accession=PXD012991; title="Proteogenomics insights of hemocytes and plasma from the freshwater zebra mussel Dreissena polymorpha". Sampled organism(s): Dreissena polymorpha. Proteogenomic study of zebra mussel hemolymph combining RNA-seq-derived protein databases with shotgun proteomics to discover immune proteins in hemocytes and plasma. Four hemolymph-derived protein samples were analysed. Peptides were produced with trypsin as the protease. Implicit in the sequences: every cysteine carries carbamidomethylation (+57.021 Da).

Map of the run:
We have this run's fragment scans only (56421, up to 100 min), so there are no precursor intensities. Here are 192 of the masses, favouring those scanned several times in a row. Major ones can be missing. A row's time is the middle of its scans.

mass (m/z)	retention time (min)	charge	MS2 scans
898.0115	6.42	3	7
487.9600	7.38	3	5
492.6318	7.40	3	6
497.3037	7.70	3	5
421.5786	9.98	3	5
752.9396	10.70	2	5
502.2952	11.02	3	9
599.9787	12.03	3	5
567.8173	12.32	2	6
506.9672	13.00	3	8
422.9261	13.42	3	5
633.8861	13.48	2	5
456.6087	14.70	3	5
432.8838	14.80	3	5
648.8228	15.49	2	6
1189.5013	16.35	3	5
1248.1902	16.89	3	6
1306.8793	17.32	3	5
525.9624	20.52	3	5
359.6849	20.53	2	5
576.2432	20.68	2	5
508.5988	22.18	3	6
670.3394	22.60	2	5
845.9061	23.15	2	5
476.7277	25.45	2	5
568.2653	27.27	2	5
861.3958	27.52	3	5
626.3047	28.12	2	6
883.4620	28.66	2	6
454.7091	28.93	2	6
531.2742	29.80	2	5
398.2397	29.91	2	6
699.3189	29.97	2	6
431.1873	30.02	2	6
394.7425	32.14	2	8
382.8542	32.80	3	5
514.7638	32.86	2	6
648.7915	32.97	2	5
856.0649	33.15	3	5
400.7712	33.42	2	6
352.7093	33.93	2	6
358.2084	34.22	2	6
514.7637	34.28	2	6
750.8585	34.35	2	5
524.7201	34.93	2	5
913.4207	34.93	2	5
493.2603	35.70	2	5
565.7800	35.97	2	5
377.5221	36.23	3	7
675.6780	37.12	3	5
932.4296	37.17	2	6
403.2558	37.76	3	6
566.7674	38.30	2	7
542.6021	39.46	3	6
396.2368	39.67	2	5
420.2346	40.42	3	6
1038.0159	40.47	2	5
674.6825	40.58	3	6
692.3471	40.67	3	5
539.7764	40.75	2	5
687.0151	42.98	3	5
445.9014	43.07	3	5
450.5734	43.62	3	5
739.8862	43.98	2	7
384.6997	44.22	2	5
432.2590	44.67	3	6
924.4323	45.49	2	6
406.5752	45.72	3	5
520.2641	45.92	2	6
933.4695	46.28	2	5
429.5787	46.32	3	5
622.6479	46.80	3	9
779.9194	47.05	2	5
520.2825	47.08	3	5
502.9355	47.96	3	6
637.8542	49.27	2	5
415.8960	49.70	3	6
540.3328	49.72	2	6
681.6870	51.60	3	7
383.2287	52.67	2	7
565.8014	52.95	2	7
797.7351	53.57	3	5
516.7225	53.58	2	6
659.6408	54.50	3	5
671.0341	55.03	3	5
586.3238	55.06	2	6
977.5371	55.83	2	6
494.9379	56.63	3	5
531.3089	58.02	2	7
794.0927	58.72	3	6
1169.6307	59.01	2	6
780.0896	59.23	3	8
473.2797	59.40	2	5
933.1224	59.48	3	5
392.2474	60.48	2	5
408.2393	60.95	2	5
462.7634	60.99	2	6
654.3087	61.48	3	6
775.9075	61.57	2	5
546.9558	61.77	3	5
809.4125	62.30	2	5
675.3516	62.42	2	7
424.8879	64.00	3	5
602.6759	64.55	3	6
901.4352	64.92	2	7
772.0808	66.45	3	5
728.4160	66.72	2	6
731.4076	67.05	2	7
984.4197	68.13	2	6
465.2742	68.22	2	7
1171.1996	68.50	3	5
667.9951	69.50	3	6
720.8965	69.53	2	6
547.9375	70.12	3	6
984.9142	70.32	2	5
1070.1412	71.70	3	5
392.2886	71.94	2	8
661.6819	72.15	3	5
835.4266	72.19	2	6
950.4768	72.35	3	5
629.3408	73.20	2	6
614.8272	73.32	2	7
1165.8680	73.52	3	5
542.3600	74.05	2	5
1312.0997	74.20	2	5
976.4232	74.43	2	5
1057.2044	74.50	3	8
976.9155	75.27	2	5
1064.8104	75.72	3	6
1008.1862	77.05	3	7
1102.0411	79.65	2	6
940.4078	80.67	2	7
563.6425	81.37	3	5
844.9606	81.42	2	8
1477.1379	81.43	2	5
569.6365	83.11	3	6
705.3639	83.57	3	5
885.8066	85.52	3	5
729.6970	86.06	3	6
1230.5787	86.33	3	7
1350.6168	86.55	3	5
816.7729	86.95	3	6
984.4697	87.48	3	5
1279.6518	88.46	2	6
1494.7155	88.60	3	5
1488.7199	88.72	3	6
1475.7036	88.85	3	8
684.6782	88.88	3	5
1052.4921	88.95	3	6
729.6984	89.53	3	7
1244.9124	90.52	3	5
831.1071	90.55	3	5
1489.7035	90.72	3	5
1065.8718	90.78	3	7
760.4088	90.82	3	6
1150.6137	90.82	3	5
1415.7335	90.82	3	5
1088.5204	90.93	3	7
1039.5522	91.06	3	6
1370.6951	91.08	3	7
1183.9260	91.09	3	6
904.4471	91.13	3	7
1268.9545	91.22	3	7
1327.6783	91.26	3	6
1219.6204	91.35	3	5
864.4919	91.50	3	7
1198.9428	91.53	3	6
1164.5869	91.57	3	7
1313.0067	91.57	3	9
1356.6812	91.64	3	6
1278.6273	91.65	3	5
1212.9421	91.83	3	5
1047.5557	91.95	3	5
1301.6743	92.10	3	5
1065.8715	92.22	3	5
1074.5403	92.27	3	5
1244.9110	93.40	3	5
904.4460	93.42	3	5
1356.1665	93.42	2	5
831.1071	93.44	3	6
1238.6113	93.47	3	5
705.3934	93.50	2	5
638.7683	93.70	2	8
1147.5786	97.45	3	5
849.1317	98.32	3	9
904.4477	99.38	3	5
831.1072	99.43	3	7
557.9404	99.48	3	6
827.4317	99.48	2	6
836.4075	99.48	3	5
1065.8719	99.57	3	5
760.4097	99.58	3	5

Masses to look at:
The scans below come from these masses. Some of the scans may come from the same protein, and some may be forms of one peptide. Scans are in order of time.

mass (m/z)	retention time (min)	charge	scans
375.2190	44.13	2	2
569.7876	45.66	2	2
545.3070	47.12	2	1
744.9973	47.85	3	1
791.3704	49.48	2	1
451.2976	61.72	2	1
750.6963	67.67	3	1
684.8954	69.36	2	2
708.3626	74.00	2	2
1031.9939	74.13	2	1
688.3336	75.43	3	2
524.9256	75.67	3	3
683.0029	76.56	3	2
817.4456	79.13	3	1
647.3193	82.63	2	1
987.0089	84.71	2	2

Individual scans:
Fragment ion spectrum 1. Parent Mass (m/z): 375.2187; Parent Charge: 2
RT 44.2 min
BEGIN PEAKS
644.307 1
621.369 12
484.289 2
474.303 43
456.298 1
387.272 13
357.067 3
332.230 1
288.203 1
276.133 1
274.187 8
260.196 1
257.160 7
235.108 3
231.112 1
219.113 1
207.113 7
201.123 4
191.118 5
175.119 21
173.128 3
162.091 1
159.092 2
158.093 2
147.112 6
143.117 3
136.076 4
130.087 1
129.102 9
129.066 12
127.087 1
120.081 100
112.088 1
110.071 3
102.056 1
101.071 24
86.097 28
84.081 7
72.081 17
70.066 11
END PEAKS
Labelled peaks:
175.119,y1 +R
274.187,y2 +V
474.303,y4 +LS
621.369,y5 +F
129.066,b2 +AG
276.133,b3 +F
158.093,y1-17
257.160,y2-17
101.071,a2
173.128,LS-28 internal
201.123,LS internal
72.081,imm V
86.097,imm L/I
112.088,imm R-17
120.081,imm F
First choice: AGFLSVR
Confidence: long shot, 15%
Lower-ranked matches: AGFISVR, long shot, 15%
The sequence fits with Ile and with Leu.
Protein: TIR domain-containing protein (DPMN_113044, A0A9D4QR79), if the peptide is right

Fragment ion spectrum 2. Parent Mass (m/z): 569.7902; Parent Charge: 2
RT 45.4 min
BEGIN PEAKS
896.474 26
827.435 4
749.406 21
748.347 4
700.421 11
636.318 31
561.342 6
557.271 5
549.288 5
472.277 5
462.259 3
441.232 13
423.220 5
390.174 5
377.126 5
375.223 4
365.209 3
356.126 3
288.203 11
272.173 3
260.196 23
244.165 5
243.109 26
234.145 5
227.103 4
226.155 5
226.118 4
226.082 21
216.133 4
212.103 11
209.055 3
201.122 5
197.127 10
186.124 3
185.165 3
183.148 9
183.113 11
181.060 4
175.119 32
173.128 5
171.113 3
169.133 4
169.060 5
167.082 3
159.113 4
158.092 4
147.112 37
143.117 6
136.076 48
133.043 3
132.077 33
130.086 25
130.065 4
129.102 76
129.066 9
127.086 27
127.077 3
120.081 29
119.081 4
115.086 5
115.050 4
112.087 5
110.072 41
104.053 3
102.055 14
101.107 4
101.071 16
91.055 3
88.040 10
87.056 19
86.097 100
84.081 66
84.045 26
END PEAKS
Labelled peaks:
147.112,y1 +K
260.196,y2 +L
375.223,y3 +D
462.259,y4 +S
549.288,y5 +S
636.318,y6 +S
749.406,y7 +L
896.474,y8 +F
243.109,b2 +NQ
390.174,b3 +F
129.102,y1-18
130.086,y1-17
226.082,b2-17
87.056,a1
84.045,imm Q-17
84.081,imm K-17
86.097,imm L/I
88.040,imm D
101.071,imm Q
101.107,imm K
120.081,imm F
First choice: NQFLSSSDLK
Confidence: near certain, 99%
Protein: RRM domain-containing protein (DPMN_034227, A0A9D4RKQ4)

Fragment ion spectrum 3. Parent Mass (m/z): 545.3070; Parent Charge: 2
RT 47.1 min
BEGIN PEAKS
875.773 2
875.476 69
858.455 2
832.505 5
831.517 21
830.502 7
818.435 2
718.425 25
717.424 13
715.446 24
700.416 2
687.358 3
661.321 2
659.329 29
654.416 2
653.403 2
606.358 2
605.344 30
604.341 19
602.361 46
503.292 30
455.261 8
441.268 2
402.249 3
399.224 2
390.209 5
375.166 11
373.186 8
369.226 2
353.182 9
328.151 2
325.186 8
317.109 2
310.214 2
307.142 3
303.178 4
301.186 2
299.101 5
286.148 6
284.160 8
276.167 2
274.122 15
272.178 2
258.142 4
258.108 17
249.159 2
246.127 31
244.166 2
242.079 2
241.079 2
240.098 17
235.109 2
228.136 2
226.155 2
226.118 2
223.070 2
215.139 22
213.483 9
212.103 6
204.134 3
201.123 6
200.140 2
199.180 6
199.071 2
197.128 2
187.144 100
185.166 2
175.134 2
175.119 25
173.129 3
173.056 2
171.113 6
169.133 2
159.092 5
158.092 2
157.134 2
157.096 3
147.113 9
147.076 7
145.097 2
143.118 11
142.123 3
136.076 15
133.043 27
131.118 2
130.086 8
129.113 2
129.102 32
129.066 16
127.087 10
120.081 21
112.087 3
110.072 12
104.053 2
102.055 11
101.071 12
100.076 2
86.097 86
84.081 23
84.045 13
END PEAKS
Labelled peaks:
175.119,y1 +R
303.178,y2 +Q
402.249,y3 +V
503.292,y4 +T
602.361,y5 +V
715.446,y6 +I
875.476,y7 +C
215.139,b2 +TI
375.166,b3 +C
158.092,y1-17
286.148,y2-17
858.455,y7-17
197.128,b2-18
187.144,a2
173.129,VT-28 internal
200.140,VQ-28 internal
201.123,VT internal
228.136,VQ internal
246.127,IC-28 internal
274.122,IC internal
84.045,imm Q-17
86.097,imm L/I
101.071,imm Q
112.087,imm R-17
129.113,imm R
133.043,imm C(cam)
First choice: TICIVTVQR
Confidence: near certain, 99%
Protein: Sorting nexin-27 (DPMN_110973, A0A9D4KD14)

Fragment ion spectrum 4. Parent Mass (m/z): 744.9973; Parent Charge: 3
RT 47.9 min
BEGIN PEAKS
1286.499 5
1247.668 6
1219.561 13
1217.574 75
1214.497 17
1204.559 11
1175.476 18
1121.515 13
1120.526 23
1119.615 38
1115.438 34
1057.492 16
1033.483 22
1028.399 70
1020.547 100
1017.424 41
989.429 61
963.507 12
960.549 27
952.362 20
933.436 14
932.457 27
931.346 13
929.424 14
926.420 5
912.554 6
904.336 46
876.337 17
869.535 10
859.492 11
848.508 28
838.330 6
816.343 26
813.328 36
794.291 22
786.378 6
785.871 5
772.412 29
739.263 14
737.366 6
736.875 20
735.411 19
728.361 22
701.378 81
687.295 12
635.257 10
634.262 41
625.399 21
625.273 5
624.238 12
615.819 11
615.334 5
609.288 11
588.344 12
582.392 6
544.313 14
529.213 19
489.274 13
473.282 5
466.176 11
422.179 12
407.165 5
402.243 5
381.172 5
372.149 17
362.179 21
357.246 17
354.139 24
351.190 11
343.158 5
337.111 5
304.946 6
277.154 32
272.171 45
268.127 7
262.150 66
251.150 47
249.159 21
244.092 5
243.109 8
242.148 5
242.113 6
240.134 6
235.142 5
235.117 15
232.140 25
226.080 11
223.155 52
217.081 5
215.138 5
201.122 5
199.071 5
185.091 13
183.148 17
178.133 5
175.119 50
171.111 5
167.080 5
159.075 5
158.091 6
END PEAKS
Labelled peaks:
175.119,y1 +R
262.150,y2 +S
634.262,y5 +PCD
794.291,y6 +C
931.346,y7 +H
466.176,y7^2+
1028.399,y8 +P
1175.476,y9 +F
251.150,b2 +HL
816.343,b7
929.424,b8 +I
1057.492,b9 +Q
1204.559,b10 +F
158.091,y1-17
1286.499,y10-17
362.179,b3-18
223.155,a2
First choice: HLEGYSEIQFPHCPCDSR isolated at M+1
Confidence: near certain, 99%
Protein: Sorting nexin-27 (DPMN_110973, A0A9D4KD14)

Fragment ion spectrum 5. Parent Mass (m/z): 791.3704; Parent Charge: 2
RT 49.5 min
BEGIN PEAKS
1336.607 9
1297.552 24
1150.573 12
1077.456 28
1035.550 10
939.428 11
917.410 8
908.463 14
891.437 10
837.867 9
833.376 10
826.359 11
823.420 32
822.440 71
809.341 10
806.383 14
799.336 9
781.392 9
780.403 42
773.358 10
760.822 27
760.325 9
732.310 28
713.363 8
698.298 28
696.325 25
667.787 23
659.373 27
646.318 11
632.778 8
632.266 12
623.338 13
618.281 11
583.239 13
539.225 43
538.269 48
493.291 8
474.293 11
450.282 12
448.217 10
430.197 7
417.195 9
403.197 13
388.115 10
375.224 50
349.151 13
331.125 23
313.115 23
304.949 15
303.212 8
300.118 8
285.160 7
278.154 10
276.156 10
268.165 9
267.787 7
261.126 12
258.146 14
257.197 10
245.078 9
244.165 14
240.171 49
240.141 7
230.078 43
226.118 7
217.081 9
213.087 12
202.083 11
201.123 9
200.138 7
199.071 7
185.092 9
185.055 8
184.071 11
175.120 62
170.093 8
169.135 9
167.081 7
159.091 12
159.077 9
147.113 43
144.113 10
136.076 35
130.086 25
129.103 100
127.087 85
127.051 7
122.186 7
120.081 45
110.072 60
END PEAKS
Labelled peaks:
147.113,y1 +K
276.156,y2 +E
375.224,y3 +V
474.293,y4 +V
659.373,y6 +NA
822.440,y7 +Y
1035.550,y9 +NV
1150.573,y10 +D
230.078,b2 +ND
331.125,b3 +T
129.103,y1-18
130.086,y1-17
258.146,y2-18
313.115,b3-18
202.083,a2
349.151,YNA internal
430.197,TDNV internal
448.217,VYNA internal
136.076,imm Y
First choice: NDTTDNVYNAVVEK
Confidence: near certain, 99%
Protein: Sorting nexin-27 (DPMN_110973, A0A9D4KD14)

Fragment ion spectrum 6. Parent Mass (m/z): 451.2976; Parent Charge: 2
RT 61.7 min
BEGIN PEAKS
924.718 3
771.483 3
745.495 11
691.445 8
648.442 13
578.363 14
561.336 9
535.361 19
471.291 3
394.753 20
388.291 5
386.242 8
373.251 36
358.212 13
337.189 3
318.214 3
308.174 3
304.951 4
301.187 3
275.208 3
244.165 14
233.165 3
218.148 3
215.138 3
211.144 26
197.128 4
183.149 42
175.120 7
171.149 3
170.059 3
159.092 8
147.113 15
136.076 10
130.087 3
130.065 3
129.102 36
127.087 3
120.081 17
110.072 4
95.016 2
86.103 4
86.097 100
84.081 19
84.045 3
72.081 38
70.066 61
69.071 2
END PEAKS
Labelled peaks:
147.113,y1 +K
318.214,y2 +K(carb)
578.363,y4 +FL
691.445,y5 +L
394.753,y6^2+ +P
211.144,b2 +IP
471.291,b4 +LF
129.102,y1-18
130.087,y1-17
301.187,y2-17
561.336,y4-17
771.483,y6-17
386.242,y6-17^2+
183.149,a2
358.212,PLF internal
70.066,imm P
84.081,imm K-17
86.097,imm L/I
120.081,imm F
First choice: IPLFLK(carb)K
Confidence: likely, 65%
Lower-ranked matches: (carb)-IPLFLKK, long shot, 20%
The fragments leave the site open.
Protein: Phosphotransferase (DPMN_066705, A0A9D3YWT8)

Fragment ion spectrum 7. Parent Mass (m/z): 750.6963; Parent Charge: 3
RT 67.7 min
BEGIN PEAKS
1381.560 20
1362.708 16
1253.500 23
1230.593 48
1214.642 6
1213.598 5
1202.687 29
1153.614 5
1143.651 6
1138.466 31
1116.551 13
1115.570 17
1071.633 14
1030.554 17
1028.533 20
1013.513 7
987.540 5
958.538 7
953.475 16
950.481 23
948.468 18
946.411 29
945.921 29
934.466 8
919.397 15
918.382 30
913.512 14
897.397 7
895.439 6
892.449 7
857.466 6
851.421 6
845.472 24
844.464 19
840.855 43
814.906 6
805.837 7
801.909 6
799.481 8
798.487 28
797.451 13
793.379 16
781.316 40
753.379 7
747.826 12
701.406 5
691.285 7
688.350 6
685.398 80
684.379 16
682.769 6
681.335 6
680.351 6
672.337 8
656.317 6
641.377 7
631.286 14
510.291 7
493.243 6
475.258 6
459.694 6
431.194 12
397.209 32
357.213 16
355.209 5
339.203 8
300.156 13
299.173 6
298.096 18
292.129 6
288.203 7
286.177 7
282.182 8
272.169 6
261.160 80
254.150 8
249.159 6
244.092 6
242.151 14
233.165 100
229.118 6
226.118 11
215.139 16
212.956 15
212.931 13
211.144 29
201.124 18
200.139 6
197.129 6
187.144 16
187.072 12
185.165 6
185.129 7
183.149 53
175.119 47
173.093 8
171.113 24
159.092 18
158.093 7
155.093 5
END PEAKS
Labelled peaks:
175.119,y1 +R
781.316,y7
918.382,y8 +H
459.694,y8^2+
1138.466,y10 +GY
1253.500,y11 +D
1381.560,y12 +Q
691.285,y12^2+
747.826,y13^2+ +I
840.855,y15^2+ +AD
897.397,y16^2+ +L
945.921,y17^2+ +P
261.160,b2 +FL
158.093,y1-17
682.769,y12-17^2+
233.165,a2
282.182,PLA internal
300.156,LAD internal
397.209,PLAD internal
510.291,PLADI internal
First choice: FLVPLADIQDGYHGNSTSCR
Confidence: very likely, 90%
Protein: Tetratricopeptide repeat protein 37 (DPMN_015916, A0A9D4S610)

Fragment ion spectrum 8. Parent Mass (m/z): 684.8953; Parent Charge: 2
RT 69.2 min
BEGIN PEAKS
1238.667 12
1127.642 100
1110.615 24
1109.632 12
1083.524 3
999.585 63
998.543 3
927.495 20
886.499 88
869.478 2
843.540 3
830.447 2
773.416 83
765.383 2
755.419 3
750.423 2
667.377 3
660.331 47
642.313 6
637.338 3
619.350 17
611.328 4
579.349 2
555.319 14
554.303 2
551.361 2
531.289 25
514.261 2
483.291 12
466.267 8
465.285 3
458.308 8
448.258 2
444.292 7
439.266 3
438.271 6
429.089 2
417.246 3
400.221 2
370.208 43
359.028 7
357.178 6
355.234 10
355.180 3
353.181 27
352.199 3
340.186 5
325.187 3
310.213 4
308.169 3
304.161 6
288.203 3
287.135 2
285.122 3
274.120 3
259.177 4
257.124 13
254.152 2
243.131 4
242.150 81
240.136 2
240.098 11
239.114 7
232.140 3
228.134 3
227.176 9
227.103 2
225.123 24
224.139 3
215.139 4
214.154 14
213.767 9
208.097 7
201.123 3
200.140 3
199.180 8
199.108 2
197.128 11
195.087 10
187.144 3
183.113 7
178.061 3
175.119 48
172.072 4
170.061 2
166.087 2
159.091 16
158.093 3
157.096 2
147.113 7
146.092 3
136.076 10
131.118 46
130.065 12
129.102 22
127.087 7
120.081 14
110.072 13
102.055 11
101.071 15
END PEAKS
Labelled peaks:
175.119,y1 +R
304.161,y2 +E
417.246,y3 +L
531.289,y4 +N
660.331,y5 +E
773.416,y6 +L
886.499,y7 +L
999.585,y8 +L
1127.642,y9 +Q
242.150,b2 +IQ
370.208,b3 +Q
483.291,b4 +L
158.093,y1-17
287.135,y2-17
400.221,y3-17
514.261,y4-17
869.478,y7-17
1109.632,y9-18
1110.615,y9-17
555.319,y9-18^2+
1238.667,y10-17
619.350,y10-18^2+
224.139,b2-18
225.123,b2-17
352.199,b3-18
353.181,b3-17
465.285,b4-18
466.267,b4-17
579.349,b5-17
214.154,a2
199.180,LL-28 internal
200.140,NL-28 internal
227.176,LL internal
228.134,NL internal
257.124,QQ internal
355.234,QLL internal
357.178,LEN internal
101.071,imm Q
102.055,imm E
First choice: IQQLLLENLER
Confidence: near certain, 99%
Protein: Phosphotransferase (DPMN_066705, A0A9D3YWT8)

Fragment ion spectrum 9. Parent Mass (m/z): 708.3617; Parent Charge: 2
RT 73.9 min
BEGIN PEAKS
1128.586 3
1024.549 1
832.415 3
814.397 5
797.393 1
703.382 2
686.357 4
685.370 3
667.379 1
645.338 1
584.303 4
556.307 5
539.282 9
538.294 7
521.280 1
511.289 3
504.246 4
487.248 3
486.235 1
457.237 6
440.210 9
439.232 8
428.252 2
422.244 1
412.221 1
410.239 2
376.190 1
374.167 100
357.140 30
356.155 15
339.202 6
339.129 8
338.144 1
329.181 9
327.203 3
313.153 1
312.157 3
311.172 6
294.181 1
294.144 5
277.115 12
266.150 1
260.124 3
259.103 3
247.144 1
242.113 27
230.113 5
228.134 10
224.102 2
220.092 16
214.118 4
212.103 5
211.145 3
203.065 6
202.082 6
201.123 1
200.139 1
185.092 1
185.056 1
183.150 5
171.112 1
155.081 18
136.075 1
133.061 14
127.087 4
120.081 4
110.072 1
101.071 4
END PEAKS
Labelled peaks:
133.061,y1 +N
220.092,y2 +S
277.115,y3 +G
374.167,y4 +P
487.248,y5 +L
584.303,y6 +P
230.113,b2 +QT
329.181,b3 +V
457.237,b4 +Q
556.307,b5 +V
703.382,b6 +F
832.415,b7 +E
202.082,y2-18
203.065,y2-17
259.103,y3-18
356.155,y4-18
357.140,y4-17
212.103,b2-18
311.172,b3-18
312.157,b3-17
439.232,b4-18
440.210,b4-17
538.294,b5-18
539.282,b5-17
685.370,b6-18
1024.549,b9-18
101.071,a1
127.087,PG-28 internal
155.081,PG internal
183.150,PL-28 internal
200.139,VQ-28 internal
201.123,TV internal
211.145,PL internal
224.102,PGS-18 internal
228.134,VQ internal
242.113,PGS internal
247.144,VF internal
327.203,VQV internal
428.252,TVQV internal
504.246,QVFE internal
120.081,imm F
First choice: QTVQVFEPLPGSN
Confidence: near certain, 99%
Protein: Cystatin (DPMN_056876, A0A9D4CTD3)

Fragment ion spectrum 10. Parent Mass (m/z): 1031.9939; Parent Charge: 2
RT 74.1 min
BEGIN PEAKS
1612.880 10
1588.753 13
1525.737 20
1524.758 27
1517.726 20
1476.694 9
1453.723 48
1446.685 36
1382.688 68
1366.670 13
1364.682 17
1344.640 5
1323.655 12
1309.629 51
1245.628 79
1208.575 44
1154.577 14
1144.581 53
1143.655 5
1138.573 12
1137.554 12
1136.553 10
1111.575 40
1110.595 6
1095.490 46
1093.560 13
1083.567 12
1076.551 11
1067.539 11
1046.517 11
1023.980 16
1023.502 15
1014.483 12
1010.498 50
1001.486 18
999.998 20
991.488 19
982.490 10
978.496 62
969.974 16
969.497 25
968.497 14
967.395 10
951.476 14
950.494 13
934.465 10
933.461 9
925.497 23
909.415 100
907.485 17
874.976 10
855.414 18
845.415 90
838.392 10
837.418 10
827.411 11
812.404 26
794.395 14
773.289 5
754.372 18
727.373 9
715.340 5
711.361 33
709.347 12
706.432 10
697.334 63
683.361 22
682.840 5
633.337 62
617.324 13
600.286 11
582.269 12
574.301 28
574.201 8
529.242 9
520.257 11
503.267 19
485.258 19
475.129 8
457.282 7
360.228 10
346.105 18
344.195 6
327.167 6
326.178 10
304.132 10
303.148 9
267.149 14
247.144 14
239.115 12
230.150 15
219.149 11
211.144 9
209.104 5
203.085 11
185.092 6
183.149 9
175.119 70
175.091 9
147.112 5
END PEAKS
Labelled peaks:
175.119,y1 +R
697.334,y5
909.415,y7 +PD
1095.490,y8 +W
1208.575,y9 +L
1309.629,y10 +T
1446.685,y11 +H
1517.726,y12 +A
1588.753,y13 +A
203.085,b2 +MA
304.132,b3 +T
754.372,b7
855.414,b8 +T
968.497,b9 +L
1154.577,b10 +W
1366.670,b12 +PD
633.337,y5-64
845.415,y7-64
1144.581,y9-64
1245.628,y10-64
1382.688,y11-64
715.340,y11-17^2+
1453.723,y12-64
1524.758,y13-64
529.242,b5-17
600.286,b6-17
838.392,b8-17
950.494,b9-18
951.476,b9-17
1137.554,b10-17
175.091,a2
999.998,parent-64^2+
344.195,ATK(carb) internal
First choice: MATK(carb)AAHTLWPDLFM(ox)DR
Confidence: very likely, 90%
Protein: Cystatin (DPMN_056876, A0A9D4CTD3)

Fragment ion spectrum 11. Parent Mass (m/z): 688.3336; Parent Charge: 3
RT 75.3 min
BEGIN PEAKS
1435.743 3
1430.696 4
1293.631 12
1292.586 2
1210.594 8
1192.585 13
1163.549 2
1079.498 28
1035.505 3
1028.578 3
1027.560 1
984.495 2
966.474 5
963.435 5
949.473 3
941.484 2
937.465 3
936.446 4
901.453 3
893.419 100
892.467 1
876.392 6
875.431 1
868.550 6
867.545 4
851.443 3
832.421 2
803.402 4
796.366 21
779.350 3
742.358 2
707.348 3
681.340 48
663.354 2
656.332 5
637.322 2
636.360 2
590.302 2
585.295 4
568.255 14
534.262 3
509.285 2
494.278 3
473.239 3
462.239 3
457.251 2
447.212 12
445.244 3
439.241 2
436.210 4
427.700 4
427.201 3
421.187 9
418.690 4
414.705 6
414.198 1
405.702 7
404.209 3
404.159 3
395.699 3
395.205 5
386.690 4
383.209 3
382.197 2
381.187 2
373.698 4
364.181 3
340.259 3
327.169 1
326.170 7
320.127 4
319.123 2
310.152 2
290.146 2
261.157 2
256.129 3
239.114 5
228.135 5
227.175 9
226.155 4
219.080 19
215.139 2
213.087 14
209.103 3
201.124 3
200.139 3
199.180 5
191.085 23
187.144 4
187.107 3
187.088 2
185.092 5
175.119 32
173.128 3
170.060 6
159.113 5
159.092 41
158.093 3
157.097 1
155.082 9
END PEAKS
Labelled peaks:
175.119,y1 +R
290.146,y2 +D
421.187,y3 +M
568.255,y4 +F
681.340,y5 +L
796.366,y6 +D
893.419,y7 +P
447.212,y7^2+
1079.498,y8 +W
1192.585,y9 +L
1293.631,y10 +T
1430.696,y11 +H
219.080,b2 +M(ox)A
320.127,b3 +T
436.210,b8^2+
984.495,b9 +L
158.093,y1-17
404.159,y3-17
876.392,y7-17
742.358,y12-18^2+
949.473,y16-18^2+
155.082,b2-64
256.129,b3-64
427.201,b8-18^2+
427.700,b8-17^2+
191.085,a2
185.092,PD-28 internal
187.144,TL-28 internal
209.103,AH internal
213.087,PD internal
215.139,TL internal
239.114,HT internal
310.152,AHT internal
326.170,PDL internal
381.187,AAHT internal
473.239,PDLF internal
159.092,imm W
First choice: M(ox)ATK(carb)AAHTLWPDLFMDR
Confidence: very likely, 85%
Protein: Cystatin (DPMN_056876, A0A9D4CTD3)

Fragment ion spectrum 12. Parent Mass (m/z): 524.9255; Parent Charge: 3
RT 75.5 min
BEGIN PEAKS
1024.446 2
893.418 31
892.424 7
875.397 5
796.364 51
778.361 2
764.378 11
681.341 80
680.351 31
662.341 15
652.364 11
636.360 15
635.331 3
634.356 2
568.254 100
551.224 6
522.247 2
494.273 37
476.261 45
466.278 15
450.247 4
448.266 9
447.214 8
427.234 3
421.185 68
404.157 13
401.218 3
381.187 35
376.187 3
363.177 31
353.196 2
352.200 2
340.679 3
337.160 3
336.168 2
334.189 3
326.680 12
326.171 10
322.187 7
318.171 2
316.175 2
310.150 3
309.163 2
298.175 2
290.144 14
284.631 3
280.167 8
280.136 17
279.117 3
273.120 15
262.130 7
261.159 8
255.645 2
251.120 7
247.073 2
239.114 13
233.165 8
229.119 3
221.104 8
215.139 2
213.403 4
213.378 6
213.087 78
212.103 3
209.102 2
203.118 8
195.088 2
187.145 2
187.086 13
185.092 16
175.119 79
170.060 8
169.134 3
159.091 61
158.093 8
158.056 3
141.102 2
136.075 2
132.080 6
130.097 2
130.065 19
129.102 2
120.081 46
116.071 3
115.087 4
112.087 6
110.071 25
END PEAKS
Against scan 11, this peptide measures about 490.22 Da lighter. Shared peaks include that scan's y1, y2, y3, y4, y5, y6, y7 and y7^2+. Shifted by that mass: that scan's b9 to 494.273 (b5 here).
Labelled peaks:
175.119,y1 +R
290.144,y2 +D
421.185,y3 +M
568.254,y4 +F
284.631,y4^2+
681.341,y5 +L
796.364,y6 +D
893.418,y7 +P
447.214,y7^2+
280.136,b3 +AAH
381.187,b4 +T
494.273,b5 +L
680.351,b6 +W
340.679,b6^2+
892.424,b8 +PD
158.093,y1-17
273.120,y2-17
404.157,y3-17
551.224,y4-17
778.361,y6-18
262.130,b3-18
363.177,b4-18
476.261,b5-18
662.341,b6-18
115.087,a2
466.278,a5
185.092,PD-28 internal
187.145,TL-28 internal
209.102,AH internal
213.087,PD internal
215.139,TL internal
221.104,HT-18 internal
229.119,DL internal
233.165,LF-28 internal
239.114,HT internal
247.073,MD internal
251.120,FM-28 internal
261.159,LF internal
279.117,FM internal
310.150,AHT internal
326.171,PDL internal
334.189,HTL-18 internal
352.200,HTL internal
376.187,DLF internal
401.218,TLW internal
110.071,imm H
112.087,imm R-17
120.081,imm F
159.091,imm W
First choice: AAHTLWPDLFMDR
Confidence: near certain, 99%
Protein: Cystatin (DPMN_056876, A0A9D4CTD3)

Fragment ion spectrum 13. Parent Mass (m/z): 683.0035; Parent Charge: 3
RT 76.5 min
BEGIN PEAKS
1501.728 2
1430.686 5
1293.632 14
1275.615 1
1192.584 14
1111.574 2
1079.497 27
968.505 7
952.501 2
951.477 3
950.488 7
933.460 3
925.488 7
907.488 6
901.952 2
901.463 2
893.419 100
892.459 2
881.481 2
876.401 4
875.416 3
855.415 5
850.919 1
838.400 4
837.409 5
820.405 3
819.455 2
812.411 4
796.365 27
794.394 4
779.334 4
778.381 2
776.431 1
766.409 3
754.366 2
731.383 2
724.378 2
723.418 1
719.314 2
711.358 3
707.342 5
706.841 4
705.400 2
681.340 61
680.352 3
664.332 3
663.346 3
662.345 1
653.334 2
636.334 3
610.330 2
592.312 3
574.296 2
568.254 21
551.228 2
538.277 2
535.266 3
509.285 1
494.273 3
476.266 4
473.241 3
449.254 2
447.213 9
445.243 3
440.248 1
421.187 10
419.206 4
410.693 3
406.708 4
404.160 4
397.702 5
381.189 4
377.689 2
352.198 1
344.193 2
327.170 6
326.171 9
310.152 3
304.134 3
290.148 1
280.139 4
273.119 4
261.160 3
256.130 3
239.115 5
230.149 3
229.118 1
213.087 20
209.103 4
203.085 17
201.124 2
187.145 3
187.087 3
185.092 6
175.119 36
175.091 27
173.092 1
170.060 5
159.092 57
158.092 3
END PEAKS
Against scan 10, this peptide measures about 15.98 Da lighter. Recurring here: that scan's b2, b3, b7, b8, b9 and y1. Shifted by that mass: scan 10's y5 to 681.340, y7 to 893.419, y8 to 1079.497, y9 to 1192.584, y10 to 1293.632.
Labelled peaks:
175.119,y1 +R
290.148,y2 +D
421.187,y3 +M
568.254,y4 +F
681.340,y5 +L
796.365,y6 +D
893.419,y7 +P
447.213,y7^2+
1079.497,y8 +W
1192.584,y9 +L
1293.632,y10 +T
1430.686,y11 +H
1501.728,y12 +A
203.085,b2 +MA
304.134,b3 +T
754.366,b7
377.689,b7^2+
855.415,b8 +T
968.505,b9 +L
158.092,y1-17
273.119,y2-17
404.160,y3-17
551.228,y4-17
779.334,y6-17
875.416,y7-18
876.401,y7-17
1275.615,y10-18
706.841,y11-18^2+
707.342,y11-17^2+
778.381,y13-17^2+
229.118,b4-18^2+
837.409,b8-18
419.206,b8-18^2+
950.488,b9-18
951.477,b9-17
175.091,a2
173.092,AT internal
185.092,PD-28 internal
209.103,AH internal
213.087,PD internal
239.115,HT internal
261.160,LF internal
280.139,AAH internal
310.152,AHT internal
326.171,PDL internal
344.193,ATK(carb) internal
352.198,HTL internal
381.189,AAHT internal
473.241,PDLF internal
538.277,HTLW internal
159.092,imm W
First choice: MATK(carb)AAHTLWPDLFMDR
Confidence: very likely, 90%
Protein: Cystatin (DPMN_056876, A0A9D4CTD3)

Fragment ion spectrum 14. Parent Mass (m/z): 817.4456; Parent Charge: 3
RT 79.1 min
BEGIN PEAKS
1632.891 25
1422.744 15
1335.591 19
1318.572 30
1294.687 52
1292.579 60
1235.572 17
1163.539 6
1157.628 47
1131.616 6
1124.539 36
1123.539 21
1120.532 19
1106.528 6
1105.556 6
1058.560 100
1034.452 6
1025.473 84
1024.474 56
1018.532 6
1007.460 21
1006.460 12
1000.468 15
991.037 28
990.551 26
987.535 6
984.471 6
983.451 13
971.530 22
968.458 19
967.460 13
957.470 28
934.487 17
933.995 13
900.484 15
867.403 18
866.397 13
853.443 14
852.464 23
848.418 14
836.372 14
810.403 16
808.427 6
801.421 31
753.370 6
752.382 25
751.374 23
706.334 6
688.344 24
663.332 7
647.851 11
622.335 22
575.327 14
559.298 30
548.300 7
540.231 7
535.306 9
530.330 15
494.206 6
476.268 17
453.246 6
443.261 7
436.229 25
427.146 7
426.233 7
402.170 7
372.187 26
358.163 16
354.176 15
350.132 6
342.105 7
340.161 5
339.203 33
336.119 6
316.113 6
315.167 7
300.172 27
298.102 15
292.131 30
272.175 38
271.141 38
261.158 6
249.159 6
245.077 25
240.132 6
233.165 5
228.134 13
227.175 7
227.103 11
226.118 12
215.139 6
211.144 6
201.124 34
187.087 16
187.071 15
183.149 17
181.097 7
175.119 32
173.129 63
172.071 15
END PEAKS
Labelled peaks:
175.119,y1 +R
559.298,y6
688.344,y7 +E
801.421,y8 +L
900.484,y9 +V
971.530,y10 +A
1058.560,y11 +S
1157.628,y12 +V
1294.687,y13 +H
647.851,y13^2+
1422.744,y14 +Q
1632.891,y16 +PL
852.464,y17^2+ +A
933.995,y18^2+ +Y
201.124,b2 +SI
315.167,b3 +N
372.187,b4 +G
808.427,y16-17^2+
354.176,b4-18
453.246,b5-18
173.129,a2
271.141,NGV internal
339.203,PLQ internal
575.327,PLQHV internal
First choice: SINGVLYAPLQHVSAVLEGGAAQR
Confidence: near certain, 99%
Protein: Sorting nexin-27 (DPMN_110973, A0A9D4KD14)
Further peaks fit a co-eluting peptide: EADELFAAGEYQVGTDESVFNR (3+), giving b3 316.113, y3 436.229, y5 622.335, y6 751.374, y7 866.397, y9 1024.474, y10 1123.539

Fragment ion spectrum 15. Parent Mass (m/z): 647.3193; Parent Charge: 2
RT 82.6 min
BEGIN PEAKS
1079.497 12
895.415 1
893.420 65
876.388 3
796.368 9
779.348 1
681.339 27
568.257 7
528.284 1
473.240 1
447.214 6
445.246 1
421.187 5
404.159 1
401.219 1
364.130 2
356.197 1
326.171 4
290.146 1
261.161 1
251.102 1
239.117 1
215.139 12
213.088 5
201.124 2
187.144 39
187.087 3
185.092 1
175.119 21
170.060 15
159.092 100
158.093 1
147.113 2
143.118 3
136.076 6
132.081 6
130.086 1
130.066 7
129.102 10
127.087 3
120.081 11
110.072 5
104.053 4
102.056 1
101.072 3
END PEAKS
Compared with scan 12, the neutral mass is about 279.13 Da lighter. Shared peaks include scan 12's y1, y2, y3, y4, y5, y6, y7 and y7^2+. Shifted by that mass: that scan's b5 to 215.139 (b2 here), b6 to 401.219 (b3 here).
Labelled peaks:
175.119,y1 +R
290.146,y2 +D
421.187,y3 +M
568.257,y4 +F
681.339,y5 +L
796.368,y6 +D
893.420,y7 +P
447.214,y7^2+
1079.497,y8 +W
215.139,b2 +TL
401.219,b3 +W
158.093,y1-17
404.159,y3-17
876.388,y7-17
187.144,a2
185.092,PD-28 internal
213.088,PD internal
261.161,LF internal
326.171,PDL internal
473.240,PDLF internal
104.053,imm M
120.081,imm F
159.092,imm W
First choice: TLWPDLFMDR
Confidence: near certain, 99%
Protein: Cystatin (DPMN_056876, A0A9D4CTD3)

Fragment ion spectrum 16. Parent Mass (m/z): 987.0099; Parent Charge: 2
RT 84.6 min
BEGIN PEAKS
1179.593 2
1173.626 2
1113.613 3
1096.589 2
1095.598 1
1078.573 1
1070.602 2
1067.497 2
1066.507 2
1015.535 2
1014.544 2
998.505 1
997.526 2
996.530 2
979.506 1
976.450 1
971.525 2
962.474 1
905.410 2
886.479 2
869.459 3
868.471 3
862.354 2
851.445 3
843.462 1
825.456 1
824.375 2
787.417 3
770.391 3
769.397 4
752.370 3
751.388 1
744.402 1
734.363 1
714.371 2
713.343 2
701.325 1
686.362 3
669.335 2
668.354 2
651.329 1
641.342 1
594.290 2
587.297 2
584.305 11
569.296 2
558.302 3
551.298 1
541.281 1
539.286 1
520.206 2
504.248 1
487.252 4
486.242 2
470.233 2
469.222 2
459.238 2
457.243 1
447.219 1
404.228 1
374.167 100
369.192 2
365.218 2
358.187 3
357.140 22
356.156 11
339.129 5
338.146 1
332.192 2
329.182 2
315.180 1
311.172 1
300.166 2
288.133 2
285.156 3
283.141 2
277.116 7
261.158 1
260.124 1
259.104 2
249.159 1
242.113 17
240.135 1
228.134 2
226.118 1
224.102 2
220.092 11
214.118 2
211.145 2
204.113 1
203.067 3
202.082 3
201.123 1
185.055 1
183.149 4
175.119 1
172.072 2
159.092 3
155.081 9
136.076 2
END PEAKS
Compared with scan 9, this peptide measures about 557.30 Da heavier. The peaks in common include scan 9's y2, y3, y4, y5 and y6. Shifted by that mass: scan 9's b2 to 787.417 (b6 here), b3 to 886.479 (b7 here), b4 to 1014.544 (b8 here), b5 to 1113.613 (b9 here).
Labelled peaks:
220.092,y2 +SN
277.116,y3 +G
374.167,y4 +P
487.252,y5 +L
584.305,y6 +P
713.343,y7 +E
201.123,b2 +VT
558.302,b4 +WK(carb)
686.362,b5 +Q
787.417,b6 +T
886.479,b7 +V
1014.544,b8 +Q
1113.613,b9 +V
202.082,y2-18
203.067,y2-17
259.104,y3-18
356.156,y4-18
357.140,y4-17
470.233,y5-17
369.192,b3-18
541.281,b4-17
668.354,b5-18
669.335,b5-17
769.397,b6-18
770.391,b6-17
868.471,b7-18
869.459,b7-17
996.530,b8-18
997.526,b8-17
1095.598,b9-18
1096.589,b9-17
155.081,PG internal
183.149,PL-28 internal
211.145,PL internal
224.102,PGS-18 internal
228.134,VQ internal
242.113,PGS internal
288.133,TW internal
300.166,K(carb)Q internal
311.172,QTV-18 internal
329.182,QTV internal
358.187,WK(carb) internal
365.218,PLPG internal
457.243,QTVQ internal
459.238,TWK(carb) internal
504.248,QVFE internal
587.297,TWK(carb)Q internal
159.092,imm W
First choice: VTWK(carb)QTVQVFEPLPGSN
Confidence: very likely, 85%
Protein: Cystatin (DPMN_056876, A0A9D4CTD3)

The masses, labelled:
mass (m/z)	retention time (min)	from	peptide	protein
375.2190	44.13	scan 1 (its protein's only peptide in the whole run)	AGFLSVR (only a guess)	TIR domain-containing protein (A0A9D4QR79), if the peptide is right (rests on one peptide)
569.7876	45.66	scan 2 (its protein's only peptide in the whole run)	NQFLSSSDLK	RRM domain-containing protein (A0A9D4RKQ4) (rests on one peptide)
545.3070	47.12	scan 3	TICIVTVQR	Sorting nexin-27 (A0A9D4KD14)
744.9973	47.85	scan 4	HLEGYSEIQFPHCPCDSR isolated at M+1	Sorting nexin-27 (A0A9D4KD14)
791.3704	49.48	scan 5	NDTTDNVYNAVVEK	Sorting nexin-27 (A0A9D4KD14)
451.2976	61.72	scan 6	IPLFLK(carb)K (site uncertain)	Phosphotransferase (A0A9D3YWT8)
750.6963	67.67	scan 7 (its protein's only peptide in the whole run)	FLVPLADIQDGYHGNSTSCR	Tetratricopeptide repeat protein 37 (A0A9D4S610) (rests on one peptide)
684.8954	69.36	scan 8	IQQLLLENLER	Phosphotransferase (A0A9D3YWT8)
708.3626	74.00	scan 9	QTVQVFEPLPGSN	Cystatin (A0A9D4CTD3)
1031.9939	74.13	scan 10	MATK(carb)AAHTLWPDLFM(ox)DR	Cystatin (A0A9D4CTD3)
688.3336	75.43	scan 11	M(ox)ATK(carb)AAHTLWPDLFMDR	Cystatin (A0A9D4CTD3)
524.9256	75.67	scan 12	AAHTLWPDLFMDR	Cystatin (A0A9D4CTD3)
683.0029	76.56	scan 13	MATK(carb)AAHTLWPDLFMDR	Cystatin (A0A9D4CTD3)
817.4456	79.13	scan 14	SINGVLYAPLQHVSAVLEGGAAQR	Sorting nexin-27 (A0A9D4KD14)
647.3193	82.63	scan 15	TLWPDLFMDR	Cystatin (A0A9D4CTD3)
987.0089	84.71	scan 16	VTWK(carb)QTVQVFEPLPGSN	Cystatin (A0A9D4CTD3)

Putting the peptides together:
- Scans 3, 4, 5 and 14: 4 peptides of Sorting nexin-27 (DPMN_110973, A0A9D4KD14). These scans cover residues 49-72, 266-288 and 400-417 of its 511 residues.
- Scans 6 and 8: 2 peptides of Phosphotransferase (DPMN_066705, A0A9D3YWT8). These scans cover residues 98-108 and 489-495 of its 573 residues.
- Scans 9, 10, 11, 12, 13, 15 and 16: 5 peptides of Cystatin (DPMN_056876, A0A9D4CTD3). These scans cover residues 1-17 and 45-61 of its 61 residues.